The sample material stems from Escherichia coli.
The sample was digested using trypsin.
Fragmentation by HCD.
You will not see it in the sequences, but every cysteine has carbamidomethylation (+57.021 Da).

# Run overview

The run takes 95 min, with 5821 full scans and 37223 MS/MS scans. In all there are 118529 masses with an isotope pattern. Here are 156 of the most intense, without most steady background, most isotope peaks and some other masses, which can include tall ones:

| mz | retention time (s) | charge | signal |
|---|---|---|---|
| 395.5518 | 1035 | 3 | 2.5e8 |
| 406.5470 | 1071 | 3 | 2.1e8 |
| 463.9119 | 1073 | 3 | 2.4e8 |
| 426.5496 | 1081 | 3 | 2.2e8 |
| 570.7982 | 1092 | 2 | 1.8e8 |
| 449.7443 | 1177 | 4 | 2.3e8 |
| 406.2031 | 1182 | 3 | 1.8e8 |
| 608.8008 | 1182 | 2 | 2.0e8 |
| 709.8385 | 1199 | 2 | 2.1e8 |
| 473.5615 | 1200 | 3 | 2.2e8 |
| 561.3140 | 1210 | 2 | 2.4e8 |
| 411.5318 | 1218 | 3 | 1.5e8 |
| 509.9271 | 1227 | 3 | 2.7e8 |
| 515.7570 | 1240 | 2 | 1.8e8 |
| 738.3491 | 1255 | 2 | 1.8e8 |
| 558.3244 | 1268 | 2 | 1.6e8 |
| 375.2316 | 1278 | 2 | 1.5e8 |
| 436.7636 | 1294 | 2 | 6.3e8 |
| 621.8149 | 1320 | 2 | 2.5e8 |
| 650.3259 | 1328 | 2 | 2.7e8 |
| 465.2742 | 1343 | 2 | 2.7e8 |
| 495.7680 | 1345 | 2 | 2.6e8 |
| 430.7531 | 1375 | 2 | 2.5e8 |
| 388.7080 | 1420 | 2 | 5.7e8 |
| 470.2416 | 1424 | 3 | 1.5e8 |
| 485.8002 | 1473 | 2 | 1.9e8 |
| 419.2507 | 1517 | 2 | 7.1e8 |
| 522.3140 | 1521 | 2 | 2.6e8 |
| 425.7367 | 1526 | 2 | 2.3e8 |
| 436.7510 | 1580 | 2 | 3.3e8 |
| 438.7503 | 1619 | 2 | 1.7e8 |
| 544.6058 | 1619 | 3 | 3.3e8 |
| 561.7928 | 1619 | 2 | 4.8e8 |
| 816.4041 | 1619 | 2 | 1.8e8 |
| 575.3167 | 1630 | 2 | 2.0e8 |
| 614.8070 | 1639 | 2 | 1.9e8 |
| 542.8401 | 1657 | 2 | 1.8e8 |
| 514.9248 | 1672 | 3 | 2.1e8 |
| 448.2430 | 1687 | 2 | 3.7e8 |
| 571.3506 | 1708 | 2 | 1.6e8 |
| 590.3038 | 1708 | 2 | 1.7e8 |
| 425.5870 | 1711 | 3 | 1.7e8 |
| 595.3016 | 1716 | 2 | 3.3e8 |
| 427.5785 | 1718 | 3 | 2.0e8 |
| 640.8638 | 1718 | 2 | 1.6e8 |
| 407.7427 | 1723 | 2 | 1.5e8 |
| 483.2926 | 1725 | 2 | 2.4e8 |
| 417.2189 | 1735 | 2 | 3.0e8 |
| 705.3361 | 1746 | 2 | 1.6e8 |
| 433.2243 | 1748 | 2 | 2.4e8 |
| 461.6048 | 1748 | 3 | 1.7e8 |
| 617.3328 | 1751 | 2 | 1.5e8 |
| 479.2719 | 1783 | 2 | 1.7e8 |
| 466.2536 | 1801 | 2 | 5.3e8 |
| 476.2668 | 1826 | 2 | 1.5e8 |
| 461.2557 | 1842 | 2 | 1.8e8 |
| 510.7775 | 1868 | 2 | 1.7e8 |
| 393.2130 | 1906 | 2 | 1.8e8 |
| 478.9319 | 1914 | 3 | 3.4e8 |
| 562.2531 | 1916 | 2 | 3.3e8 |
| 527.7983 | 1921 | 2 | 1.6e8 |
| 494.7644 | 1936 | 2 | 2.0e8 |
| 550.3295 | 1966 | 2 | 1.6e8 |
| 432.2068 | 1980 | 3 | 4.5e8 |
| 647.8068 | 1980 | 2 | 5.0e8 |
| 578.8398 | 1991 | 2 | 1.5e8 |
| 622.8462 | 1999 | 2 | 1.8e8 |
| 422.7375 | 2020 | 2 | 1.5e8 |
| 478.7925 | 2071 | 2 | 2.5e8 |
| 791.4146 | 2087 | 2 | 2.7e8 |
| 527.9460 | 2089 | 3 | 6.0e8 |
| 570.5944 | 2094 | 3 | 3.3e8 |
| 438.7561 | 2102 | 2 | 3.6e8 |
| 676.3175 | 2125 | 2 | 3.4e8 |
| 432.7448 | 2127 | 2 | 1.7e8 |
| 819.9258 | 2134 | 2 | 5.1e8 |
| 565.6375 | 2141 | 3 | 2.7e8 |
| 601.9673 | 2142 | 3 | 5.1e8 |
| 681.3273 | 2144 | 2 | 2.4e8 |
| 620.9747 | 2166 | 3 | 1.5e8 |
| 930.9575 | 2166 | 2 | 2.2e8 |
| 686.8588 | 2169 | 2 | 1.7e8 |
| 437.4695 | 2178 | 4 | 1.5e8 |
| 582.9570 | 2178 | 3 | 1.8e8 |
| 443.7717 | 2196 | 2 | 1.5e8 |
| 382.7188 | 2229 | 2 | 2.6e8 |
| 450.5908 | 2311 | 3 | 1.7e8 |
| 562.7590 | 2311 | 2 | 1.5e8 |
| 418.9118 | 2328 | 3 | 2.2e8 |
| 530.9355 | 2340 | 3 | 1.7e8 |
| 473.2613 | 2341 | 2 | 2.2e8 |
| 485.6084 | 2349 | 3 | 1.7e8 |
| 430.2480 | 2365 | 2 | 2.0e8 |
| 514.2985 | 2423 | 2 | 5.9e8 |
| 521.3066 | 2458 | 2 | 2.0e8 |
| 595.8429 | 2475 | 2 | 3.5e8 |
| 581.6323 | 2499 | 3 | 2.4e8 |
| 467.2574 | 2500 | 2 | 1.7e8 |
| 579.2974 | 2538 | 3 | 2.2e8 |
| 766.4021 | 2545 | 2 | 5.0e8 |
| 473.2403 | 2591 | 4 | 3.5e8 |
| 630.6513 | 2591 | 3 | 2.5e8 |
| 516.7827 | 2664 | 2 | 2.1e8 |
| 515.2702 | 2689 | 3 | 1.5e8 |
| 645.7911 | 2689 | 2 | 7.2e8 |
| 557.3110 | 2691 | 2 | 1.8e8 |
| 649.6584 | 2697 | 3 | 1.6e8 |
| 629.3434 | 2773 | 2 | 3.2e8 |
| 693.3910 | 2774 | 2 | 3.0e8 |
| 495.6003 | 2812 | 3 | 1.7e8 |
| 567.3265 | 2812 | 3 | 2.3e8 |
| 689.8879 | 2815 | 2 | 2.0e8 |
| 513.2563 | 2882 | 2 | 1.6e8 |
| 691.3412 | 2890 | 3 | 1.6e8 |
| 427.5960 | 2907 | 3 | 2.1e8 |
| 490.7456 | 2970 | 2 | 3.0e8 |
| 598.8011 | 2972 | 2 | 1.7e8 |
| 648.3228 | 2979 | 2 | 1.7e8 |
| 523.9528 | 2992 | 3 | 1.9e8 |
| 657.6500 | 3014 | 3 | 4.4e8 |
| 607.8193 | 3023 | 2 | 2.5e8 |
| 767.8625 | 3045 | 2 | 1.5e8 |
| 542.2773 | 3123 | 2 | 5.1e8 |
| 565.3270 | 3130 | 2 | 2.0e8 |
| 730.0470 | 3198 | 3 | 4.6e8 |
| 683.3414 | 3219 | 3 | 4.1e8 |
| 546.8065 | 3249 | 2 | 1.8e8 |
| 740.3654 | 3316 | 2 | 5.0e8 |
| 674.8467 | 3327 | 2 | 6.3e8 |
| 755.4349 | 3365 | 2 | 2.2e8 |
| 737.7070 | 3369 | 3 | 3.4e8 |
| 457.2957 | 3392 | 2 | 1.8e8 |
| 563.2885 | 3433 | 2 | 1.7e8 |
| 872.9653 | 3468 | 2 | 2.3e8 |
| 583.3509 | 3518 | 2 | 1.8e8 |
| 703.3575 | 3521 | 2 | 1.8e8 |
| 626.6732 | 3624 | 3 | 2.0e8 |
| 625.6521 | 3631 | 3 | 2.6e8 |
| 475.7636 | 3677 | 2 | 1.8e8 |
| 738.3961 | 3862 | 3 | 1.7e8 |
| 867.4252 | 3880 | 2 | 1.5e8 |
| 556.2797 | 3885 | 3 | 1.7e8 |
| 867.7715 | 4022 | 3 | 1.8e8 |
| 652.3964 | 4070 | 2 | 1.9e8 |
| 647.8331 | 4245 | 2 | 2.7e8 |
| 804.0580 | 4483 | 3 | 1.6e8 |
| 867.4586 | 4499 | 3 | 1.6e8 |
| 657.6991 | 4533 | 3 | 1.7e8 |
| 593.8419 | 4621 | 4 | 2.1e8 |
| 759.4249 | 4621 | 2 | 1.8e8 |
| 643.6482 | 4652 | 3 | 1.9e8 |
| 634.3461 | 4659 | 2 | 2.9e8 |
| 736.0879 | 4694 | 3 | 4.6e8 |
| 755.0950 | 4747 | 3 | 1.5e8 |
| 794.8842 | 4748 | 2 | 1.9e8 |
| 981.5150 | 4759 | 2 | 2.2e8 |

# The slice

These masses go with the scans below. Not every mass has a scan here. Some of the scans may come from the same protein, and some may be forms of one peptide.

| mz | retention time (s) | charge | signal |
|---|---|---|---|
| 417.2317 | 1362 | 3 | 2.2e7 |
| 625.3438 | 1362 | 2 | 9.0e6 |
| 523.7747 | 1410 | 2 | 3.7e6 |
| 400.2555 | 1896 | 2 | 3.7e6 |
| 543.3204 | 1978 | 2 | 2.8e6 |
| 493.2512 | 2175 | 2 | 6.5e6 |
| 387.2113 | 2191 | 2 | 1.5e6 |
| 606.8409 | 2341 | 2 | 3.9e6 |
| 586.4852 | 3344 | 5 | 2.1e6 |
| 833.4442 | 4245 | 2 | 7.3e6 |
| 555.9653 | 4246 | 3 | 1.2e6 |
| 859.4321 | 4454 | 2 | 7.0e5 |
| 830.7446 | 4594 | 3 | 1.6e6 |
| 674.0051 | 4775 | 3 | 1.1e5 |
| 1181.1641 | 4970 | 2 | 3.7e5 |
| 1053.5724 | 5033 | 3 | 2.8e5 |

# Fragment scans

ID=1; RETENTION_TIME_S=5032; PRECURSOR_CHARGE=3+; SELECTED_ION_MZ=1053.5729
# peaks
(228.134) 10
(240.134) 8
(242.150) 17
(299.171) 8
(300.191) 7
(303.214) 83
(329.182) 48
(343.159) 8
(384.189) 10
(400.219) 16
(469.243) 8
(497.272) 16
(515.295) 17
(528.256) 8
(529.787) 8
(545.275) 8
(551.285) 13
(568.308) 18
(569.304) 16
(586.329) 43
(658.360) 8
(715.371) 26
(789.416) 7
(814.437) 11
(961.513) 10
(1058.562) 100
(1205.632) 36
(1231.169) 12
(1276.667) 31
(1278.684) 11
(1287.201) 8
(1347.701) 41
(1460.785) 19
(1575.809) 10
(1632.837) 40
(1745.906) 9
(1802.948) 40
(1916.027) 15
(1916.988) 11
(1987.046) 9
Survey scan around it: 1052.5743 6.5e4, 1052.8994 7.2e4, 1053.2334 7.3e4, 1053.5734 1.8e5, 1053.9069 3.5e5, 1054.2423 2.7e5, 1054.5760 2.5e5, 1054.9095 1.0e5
Peptide matches:
1) TNLASVILQMTALGLGDIAAFPFVEAPDKR (confident, 99%)
Source protein: ATP-dependent RNA helicase HrpA (hrpA, P43329)
Labelled peaks: y2 303.21, y4 515.30, y6 715.37, y7 814.44, y8 961.51, y9 1058.56, y9(2+) 529.79, y10 1205.63, y11 1276.67, y12 1347.70, y13 1460.79, y14 1575.81, y15 1632.84, y16 1745.91, y17 1802.95, y18 1916.03, y19 1987.05, y24(2+) 1287.20, b3 329.18, b4 400.22, b6 586.33, y24-17(2+) 1278.68, b5-18 469.24, b6-18 568.31, int(NL) 228.13, int(LQ) 242.15, int(NLA) 299.17, int(SVI) 300.19, int(GLGD) 343.16

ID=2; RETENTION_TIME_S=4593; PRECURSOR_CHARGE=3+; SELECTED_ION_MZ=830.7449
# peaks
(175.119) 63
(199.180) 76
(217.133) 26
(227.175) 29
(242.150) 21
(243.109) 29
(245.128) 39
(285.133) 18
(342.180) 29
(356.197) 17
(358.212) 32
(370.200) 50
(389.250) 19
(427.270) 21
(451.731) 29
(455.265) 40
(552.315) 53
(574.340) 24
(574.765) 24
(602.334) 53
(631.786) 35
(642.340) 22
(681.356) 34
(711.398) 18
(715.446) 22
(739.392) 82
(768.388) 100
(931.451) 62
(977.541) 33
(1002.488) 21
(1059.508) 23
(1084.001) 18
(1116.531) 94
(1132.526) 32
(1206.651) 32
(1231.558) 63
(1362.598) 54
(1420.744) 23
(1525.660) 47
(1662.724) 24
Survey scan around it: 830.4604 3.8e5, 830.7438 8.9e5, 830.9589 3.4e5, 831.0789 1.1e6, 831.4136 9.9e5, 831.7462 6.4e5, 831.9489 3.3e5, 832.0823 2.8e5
Peptide matches:
1) ILPPFLFHYMDGGAYSEYTLR (confident, 99%)
Source protein: L-lactate dehydrogenase (lldD, Q8XDF7)
Labelled peaks: y1 175.12, y3 389.25, y4 552.32, y5 681.36, y6 768.39, y7 931.45, y8 1002.49, y9 1059.51, y10 1116.53, y11 1231.56, y12 1362.60, y13 1525.66, y14 1662.72, y18(2+) 1084.00, y19(2+) 1132.53, b2 227.18, a2 199.18, int(PF-28) 217.13, int(PF) 245.13, int(FH) 285.13, int(PPF) 342.18, int(PFL) 358.21, int(LPPF) 455.27, int(PPFLF) 602.33, int(PFLFH) 642.34, int(PPFLFH) 739.39

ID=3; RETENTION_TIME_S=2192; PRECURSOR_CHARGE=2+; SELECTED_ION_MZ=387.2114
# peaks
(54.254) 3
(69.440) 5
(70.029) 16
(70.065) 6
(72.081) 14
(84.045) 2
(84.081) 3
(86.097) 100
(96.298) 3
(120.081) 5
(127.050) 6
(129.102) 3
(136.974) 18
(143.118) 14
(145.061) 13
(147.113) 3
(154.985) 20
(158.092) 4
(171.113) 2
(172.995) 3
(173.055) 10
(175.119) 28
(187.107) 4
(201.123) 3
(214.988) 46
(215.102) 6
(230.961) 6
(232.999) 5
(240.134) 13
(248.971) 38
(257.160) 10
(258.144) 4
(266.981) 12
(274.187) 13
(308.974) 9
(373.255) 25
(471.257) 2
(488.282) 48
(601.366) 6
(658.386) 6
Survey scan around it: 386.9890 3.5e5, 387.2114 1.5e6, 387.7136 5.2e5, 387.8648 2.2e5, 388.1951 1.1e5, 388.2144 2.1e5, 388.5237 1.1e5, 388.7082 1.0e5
Peptide matches:
1) N[Deamidated]GLDVVR (confident, 99%)
Source protein: L-lactate dehydrogenase (lldD, Q8XDF7)
Labelled peaks: y1 175.12, y2 274.19, y3 373.26, y4 488.28, y5 601.37, y6 658.39, b2 173.06, y1-17 158.09, y2-17 257.16, y4-17 471.26, a2 145.06, a3 258.14, int(GL-28) 143.12, int(GL) 171.11, int(DV-28) 187.11, int(DV) 215.10, imm(V) 72.08, imm(L/I) 86.10

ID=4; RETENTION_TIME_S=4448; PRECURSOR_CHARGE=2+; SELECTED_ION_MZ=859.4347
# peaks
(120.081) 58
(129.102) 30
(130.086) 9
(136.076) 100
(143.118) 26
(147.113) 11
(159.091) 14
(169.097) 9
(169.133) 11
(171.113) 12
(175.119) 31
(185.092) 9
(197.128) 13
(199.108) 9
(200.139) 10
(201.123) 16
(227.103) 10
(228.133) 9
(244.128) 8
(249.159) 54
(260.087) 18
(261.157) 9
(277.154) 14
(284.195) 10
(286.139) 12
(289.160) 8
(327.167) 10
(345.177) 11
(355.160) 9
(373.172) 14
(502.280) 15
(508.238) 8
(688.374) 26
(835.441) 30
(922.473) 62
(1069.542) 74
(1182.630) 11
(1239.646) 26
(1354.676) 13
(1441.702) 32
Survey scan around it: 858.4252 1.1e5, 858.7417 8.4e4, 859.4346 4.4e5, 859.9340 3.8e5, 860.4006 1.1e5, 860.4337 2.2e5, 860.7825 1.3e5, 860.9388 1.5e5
Peptide matches:
1) LYSDGLFSFSVNVNR (confident, 99%)
Source protein: Sigma-E factor regulatory protein RseB (rseB, P0AFY0)
Labelled peaks: y1 175.12, y2 289.16, y6 688.37, y7 835.44, y8 922.47, y9 1069.54, y10 1182.63, y11 1239.65, y12 1354.68, y13 1441.70, b2 277.15, a2 249.16, int(GL-28) 143.12, int(GL) 171.11, int(SDG) 260.09, int(LF) 261.16, int(DGL) 286.14, int(SDGL) 373.17, imm(F) 120.08, imm(Y) 136.08

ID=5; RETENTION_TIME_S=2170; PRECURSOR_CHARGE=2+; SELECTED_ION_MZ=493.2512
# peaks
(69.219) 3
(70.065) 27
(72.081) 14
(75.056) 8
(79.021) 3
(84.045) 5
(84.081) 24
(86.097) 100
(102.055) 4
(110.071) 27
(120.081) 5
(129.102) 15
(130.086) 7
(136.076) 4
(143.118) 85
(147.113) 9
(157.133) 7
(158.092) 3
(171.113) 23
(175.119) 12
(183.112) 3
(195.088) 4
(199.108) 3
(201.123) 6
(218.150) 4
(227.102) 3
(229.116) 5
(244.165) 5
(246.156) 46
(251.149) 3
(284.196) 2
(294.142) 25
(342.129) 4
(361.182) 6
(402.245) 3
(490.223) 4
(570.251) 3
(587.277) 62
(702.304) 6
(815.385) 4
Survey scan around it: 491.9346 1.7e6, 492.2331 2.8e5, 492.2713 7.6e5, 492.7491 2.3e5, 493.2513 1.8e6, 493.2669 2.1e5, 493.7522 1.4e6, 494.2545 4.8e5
Peptide matches:
1) GILDPEDAR (confident, 99%)
Source protein: L-lactate dehydrogenase (lldD, Q8XDF7)
Labelled peaks: y1 175.12, y2 246.16, y3 361.18, y4 490.22, y5 587.28, y5(2+) 294.14, y6 702.30, y7 815.39, b2 171.11, b3 284.20, y1-17 158.09, y5-17 570.25, a2 143.12, int(PE-28) 199.11, int(LD-28) 201.12, int(PE) 227.10, int(LD) 229.12, int(DPE) 342.13, imm(P) 70.07, imm(E-18) 84.05, imm(L/I) 86.10, imm(E) 102.06

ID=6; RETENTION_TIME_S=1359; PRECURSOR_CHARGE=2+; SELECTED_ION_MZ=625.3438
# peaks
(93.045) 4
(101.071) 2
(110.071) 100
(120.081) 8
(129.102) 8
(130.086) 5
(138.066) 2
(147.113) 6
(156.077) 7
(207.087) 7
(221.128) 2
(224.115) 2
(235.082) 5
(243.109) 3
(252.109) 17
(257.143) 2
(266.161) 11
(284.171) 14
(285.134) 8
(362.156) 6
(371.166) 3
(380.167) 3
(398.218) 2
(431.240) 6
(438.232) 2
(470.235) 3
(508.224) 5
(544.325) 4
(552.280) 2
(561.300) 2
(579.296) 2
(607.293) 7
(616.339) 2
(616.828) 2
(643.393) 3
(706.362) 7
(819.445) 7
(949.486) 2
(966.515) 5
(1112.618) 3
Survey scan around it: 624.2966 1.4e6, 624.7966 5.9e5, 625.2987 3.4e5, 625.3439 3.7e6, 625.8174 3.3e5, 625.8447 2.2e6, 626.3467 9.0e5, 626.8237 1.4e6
Peptide matches:
1) HNQQVVLFHK (confident, 99%)
Source protein: Dual-action ribosomal maturation protein DarP (darP, P0A8X1)
Labelled peaks: y1 147.11, y2 284.17, y3 431.24, y4 544.33, y5 643.39, y9 1112.62, b2 252.11, b3 380.17, b4 508.22, b5 607.29, b6 706.36, b7 819.45, b8 966.52, y1-18 129.10, y1-17 130.09, y2-18 266.16, b2-17 235.08, b3-18 362.16, b8-17 949.49, a2 224.12, a5 579.30, parent-18(2+) 616.34, parent-17(2+) 616.83, int(NQ) 243.11, int(FH) 285.13, int(NQQ) 371.17, int(LFH) 398.22, int(NQQV) 470.24, imm(Q) 101.07, imm(H) 110.07, imm(F) 120.08

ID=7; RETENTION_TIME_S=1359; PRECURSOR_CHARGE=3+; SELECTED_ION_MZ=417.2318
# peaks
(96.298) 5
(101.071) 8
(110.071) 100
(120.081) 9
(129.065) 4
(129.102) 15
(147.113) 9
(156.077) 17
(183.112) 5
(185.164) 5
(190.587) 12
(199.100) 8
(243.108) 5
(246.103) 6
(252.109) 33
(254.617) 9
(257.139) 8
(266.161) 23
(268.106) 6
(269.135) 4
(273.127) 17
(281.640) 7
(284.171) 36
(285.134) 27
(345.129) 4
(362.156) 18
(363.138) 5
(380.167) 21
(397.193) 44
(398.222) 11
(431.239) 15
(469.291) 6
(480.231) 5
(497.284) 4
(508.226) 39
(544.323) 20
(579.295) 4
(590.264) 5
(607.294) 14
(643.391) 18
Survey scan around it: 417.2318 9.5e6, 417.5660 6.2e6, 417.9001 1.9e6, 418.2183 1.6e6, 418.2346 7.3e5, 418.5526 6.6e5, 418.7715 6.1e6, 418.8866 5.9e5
The same neutral mass as scan 6, at another charge and at about the same time. The peaks in common include that scan's b3, b4, b5, y1, y2, y3, y4 and y5.
Peptide matches:
1) HNQQVVLFHK (confident, 99%)
Source protein: Dual-action ribosomal maturation protein DarP (darP, P0A8X1)
Labelled peaks: y1 147.11, y2 284.17, y3 431.24, y4 544.32, y5 643.39, b2 252.11, b3 380.17, b3(2+) 190.59, b4 508.23, b4(2+) 254.62, b5 607.29, y1-18 129.10, y2-18 266.16, b3-18 362.16, b3-17 363.14, b4-17(2+) 246.10, b5-17 590.26, a4 480.23, a5 579.30, int(NQ) 243.11, int(FH-28) 257.14, int(FH) 285.13, int(VLFH) 497.28, imm(Q) 101.07, imm(H) 110.07, imm(F) 120.08

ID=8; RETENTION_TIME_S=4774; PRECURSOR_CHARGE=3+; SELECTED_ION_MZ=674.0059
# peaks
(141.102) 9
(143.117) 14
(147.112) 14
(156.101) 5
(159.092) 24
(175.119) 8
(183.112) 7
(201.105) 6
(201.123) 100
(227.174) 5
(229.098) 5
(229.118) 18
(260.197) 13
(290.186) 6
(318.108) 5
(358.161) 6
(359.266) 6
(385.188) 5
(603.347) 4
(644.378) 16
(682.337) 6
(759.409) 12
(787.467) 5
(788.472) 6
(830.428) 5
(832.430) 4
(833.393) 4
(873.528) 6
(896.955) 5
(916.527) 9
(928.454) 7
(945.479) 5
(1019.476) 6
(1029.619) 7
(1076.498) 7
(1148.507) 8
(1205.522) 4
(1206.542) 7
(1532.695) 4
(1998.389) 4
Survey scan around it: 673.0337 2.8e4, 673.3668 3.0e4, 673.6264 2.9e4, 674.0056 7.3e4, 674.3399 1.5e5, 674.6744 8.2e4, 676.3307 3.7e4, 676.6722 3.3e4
Peptide matches:
1) DLEWIRDFWDGPMVIK (confident, 99%)
Source protein: L-lactate dehydrogenase (lldD, Q8XDF7)
Labelled peaks: y1 147.11, y2 260.20, y3 359.27, y6 644.38, y7 759.41, y8 945.48, y11(2+) 682.34, b2 229.12, b3 358.16, b7 928.45, a2 201.12, int(PM-28) 201.11, int(PM) 229.10, int(GPMV) 385.19, imm(W) 159.09

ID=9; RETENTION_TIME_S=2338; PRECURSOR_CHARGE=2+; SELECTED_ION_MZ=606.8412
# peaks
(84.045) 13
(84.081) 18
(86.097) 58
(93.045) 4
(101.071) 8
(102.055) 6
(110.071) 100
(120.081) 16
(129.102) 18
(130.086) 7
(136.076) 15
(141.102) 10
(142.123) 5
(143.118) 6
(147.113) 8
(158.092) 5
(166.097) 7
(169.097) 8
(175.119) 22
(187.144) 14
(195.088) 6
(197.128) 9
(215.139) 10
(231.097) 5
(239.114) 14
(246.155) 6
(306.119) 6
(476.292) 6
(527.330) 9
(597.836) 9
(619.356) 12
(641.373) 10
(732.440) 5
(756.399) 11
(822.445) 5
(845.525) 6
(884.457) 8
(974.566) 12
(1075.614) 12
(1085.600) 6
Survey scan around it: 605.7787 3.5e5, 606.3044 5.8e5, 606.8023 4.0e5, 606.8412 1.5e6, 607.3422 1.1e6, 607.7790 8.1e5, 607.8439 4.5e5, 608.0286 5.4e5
Peptide matches:
1) HTEILPLYAR (confident, 99%)
Source protein: ATP-dependent RNA helicase HrpA (hrpA, P43329)
Labelled peaks: y1 175.12, y2 246.16, y5 619.36, y6 732.44, y7 845.53, y8 974.57, y9 1075.61, b2 239.11, y1-17 158.09, parent-18(2+) 597.84, int(TE) 231.10, imm(E-18) 84.05, imm(L/I) 86.10, imm(E) 102.06, imm(H) 110.07, imm(Y) 136.08

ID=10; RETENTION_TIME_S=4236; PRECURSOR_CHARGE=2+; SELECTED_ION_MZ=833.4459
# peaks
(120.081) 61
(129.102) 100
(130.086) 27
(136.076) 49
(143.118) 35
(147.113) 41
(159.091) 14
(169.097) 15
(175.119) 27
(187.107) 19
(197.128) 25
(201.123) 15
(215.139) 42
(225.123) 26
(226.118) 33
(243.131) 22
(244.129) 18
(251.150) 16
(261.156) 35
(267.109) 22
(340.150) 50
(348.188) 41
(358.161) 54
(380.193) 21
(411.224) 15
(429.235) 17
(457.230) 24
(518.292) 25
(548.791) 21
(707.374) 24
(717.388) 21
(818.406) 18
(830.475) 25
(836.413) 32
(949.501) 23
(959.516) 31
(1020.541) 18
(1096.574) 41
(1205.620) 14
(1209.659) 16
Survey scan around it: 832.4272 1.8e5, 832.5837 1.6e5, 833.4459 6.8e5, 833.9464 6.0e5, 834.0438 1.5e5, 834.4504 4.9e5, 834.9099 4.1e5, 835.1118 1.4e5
Peptide matches:
1) ELDVLHELAQGLSNK (confident, 99%)
Source protein: Nitrate/nitrite response regulator protein NarP (narP, P31802)
Labelled peaks: y1 147.11, y2 261.16, y3 348.19, y5 518.29, y7 717.39, y8 830.48, y9 959.52, y10 1096.57, y10(2+) 548.79, y11 1209.66, b2 243.13, b3 358.16, b4 457.23, b6 707.37, b7 836.41, b8 949.50, b9 1020.54, b11 1205.62, y1-18 129.10, y1-17 130.09, y2-17 244.13, b2-18 225.12, b3-18 340.15, b7-18 818.41, a2 215.14, a4 429.24, int(LS) 201.12, int(LH) 251.15, int(HE) 267.11, int(LHE) 380.19

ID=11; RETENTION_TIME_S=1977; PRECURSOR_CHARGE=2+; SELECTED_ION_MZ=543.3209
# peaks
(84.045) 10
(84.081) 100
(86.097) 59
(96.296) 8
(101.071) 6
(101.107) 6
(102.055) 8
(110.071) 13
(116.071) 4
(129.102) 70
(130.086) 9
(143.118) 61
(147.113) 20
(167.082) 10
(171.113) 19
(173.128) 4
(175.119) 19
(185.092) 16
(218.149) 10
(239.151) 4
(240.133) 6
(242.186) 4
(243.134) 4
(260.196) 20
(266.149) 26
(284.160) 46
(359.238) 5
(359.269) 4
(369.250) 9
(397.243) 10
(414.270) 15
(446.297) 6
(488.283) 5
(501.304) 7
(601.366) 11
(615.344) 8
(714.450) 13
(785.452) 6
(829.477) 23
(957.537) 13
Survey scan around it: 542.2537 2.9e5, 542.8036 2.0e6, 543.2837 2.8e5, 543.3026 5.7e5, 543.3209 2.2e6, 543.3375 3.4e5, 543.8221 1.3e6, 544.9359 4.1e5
Peptide matches:
1) KQDILEAIR (confident, 99%)
Source protein: ATP-dependent RNA helicase HrpA (hrpA, P43329)
Labelled peaks: y1 175.12, y3 359.24, y4 488.28, y5 601.37, y6 714.45, y7 829.48, y8 957.54, b2-18 239.15, b2-17 240.13, a1 101.11, imm(E-18) 84.05, imm(K-17) 84.08, imm(L/I) 86.10, imm(Q) 101.07, imm(E) 102.06
Probably mixed in: GLEGINSPVAK [z=2] - y1 147.11, b2 171.11, y2 218.15, y4 414.27, y5 501.30, y6 615.34, y8 785.45

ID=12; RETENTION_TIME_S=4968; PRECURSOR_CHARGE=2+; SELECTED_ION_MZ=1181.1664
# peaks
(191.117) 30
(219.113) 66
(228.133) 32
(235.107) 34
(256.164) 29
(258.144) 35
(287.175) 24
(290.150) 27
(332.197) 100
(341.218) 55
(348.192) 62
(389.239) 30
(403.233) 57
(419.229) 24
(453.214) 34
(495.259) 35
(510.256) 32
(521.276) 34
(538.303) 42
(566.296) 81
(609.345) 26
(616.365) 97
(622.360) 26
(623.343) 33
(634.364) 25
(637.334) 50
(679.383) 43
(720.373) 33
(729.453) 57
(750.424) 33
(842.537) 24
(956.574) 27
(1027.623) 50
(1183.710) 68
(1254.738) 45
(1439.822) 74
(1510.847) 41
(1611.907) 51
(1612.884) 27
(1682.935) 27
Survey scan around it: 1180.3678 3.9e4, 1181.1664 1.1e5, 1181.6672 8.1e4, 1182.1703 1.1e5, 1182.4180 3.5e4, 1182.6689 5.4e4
Peptide matches:
1) AFLYALATAGQAGVANLLNLIEK (confident, 99%)
Source protein: L-lactate dehydrogenase (lldD, Q8XDF7)
Labelled peaks: y3 389.24, y5 616.37, y6 729.45, y7 842.54, y8 956.57, y9 1027.62, y11 1183.71, y12 1254.74, y14 1439.82, y15 1510.85, y16 1611.91, y17 1682.94, b2 219.11, b3 332.20, b4 495.26, b5 566.30, b6 679.38, b7 750.42, y2-18 258.14, a2 191.12, a5 538.30, int(NL) 228.13, int(YA) 235.11, int(ALA) 256.16, int(NLL) 341.22, int(LYA) 348.19, int(YALA) 419.23

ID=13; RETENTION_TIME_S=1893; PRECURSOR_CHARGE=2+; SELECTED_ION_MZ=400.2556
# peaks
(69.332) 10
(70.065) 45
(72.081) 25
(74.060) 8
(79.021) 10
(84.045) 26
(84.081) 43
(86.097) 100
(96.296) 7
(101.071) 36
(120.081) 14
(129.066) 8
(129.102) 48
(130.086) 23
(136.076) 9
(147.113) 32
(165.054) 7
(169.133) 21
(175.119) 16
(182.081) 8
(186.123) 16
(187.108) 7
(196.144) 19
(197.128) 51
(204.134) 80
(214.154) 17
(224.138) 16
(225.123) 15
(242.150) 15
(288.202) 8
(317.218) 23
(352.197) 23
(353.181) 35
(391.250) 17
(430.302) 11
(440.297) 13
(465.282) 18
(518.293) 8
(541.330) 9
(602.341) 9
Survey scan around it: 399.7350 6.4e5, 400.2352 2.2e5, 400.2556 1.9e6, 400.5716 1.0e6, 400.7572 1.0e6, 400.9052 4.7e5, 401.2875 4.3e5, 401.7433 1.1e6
Peptide matches:
1) QLQLIGK (confident, 99%)
Source protein: Dual-action ribosomal maturation protein DarP (darP, P0A8X1)
Labelled peaks: y1 147.11, y2 204.13, y3 317.22, y4 430.30, b2 242.15, y1-18 129.10, y1-17 130.09, y2-18 186.12, y2-17 187.11, y5-17 541.33, b2-18 224.14, b2-17 225.12, b3-18 352.20, b3-17 353.18, b4-18 465.28, a1 101.07, a2 214.15, parent-18(2+) 391.25, imm(Q-17) 84.05, imm(K-17) 84.08, imm(L/I) 86.10

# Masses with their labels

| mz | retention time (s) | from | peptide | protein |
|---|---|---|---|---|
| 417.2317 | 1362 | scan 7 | HNQQVVLFHK | darP |
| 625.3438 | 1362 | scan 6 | HNQQVVLFHK | darP |
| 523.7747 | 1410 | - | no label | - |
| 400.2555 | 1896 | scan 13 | QLQLIGK | darP |
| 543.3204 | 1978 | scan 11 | KQDILEAIR | hrpA |
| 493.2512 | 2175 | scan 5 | GILDPEDAR | lldD |
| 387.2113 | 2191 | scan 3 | N[Deamidated]GLDVVR | lldD |
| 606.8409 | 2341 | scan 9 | HTEILPLYAR | hrpA |
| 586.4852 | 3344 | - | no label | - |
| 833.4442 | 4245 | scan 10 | ELDVLHELAQGLSNK | narP |
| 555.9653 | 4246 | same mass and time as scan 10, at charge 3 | ELDVLHELAQGLSNK | narP |
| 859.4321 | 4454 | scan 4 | LYSDGLFSFSVNVNR | rseB |
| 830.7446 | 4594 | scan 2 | ILPPFLFHYMDGGAYSEYTLR | lldD |
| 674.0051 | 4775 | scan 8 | DLEWIRDFWDGPMVIK | lldD |
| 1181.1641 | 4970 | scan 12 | AFLYALATAGQAGVANLLNLIEK | lldD |
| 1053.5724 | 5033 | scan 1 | TNLASVILQMTALGLGDIAAFPFVEAPDKR | hrpA |

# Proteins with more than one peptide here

- Scans 1, 9 and 11: 3 peptides of ATP-dependent RNA helicase HrpA (hrpA, P43329). These scans cover residues 83-91, 317-326 and 431-460 of its 1300 residues.
- Scans 2, 3, 5, 8 and 12: 5 peptides of L-lactate dehydrogenase (lldD, Q8XDF7). These scans cover residues 16-36, 236-260, 311-317 and 331-353 of its 396 residues.
- Scans 6, 7 and 13: 2 peptides of Dual-action ribosomal maturation protein DarP (darP, P0A8X1). These scans cover residues 81-87 and 108-117 of its 183 residues.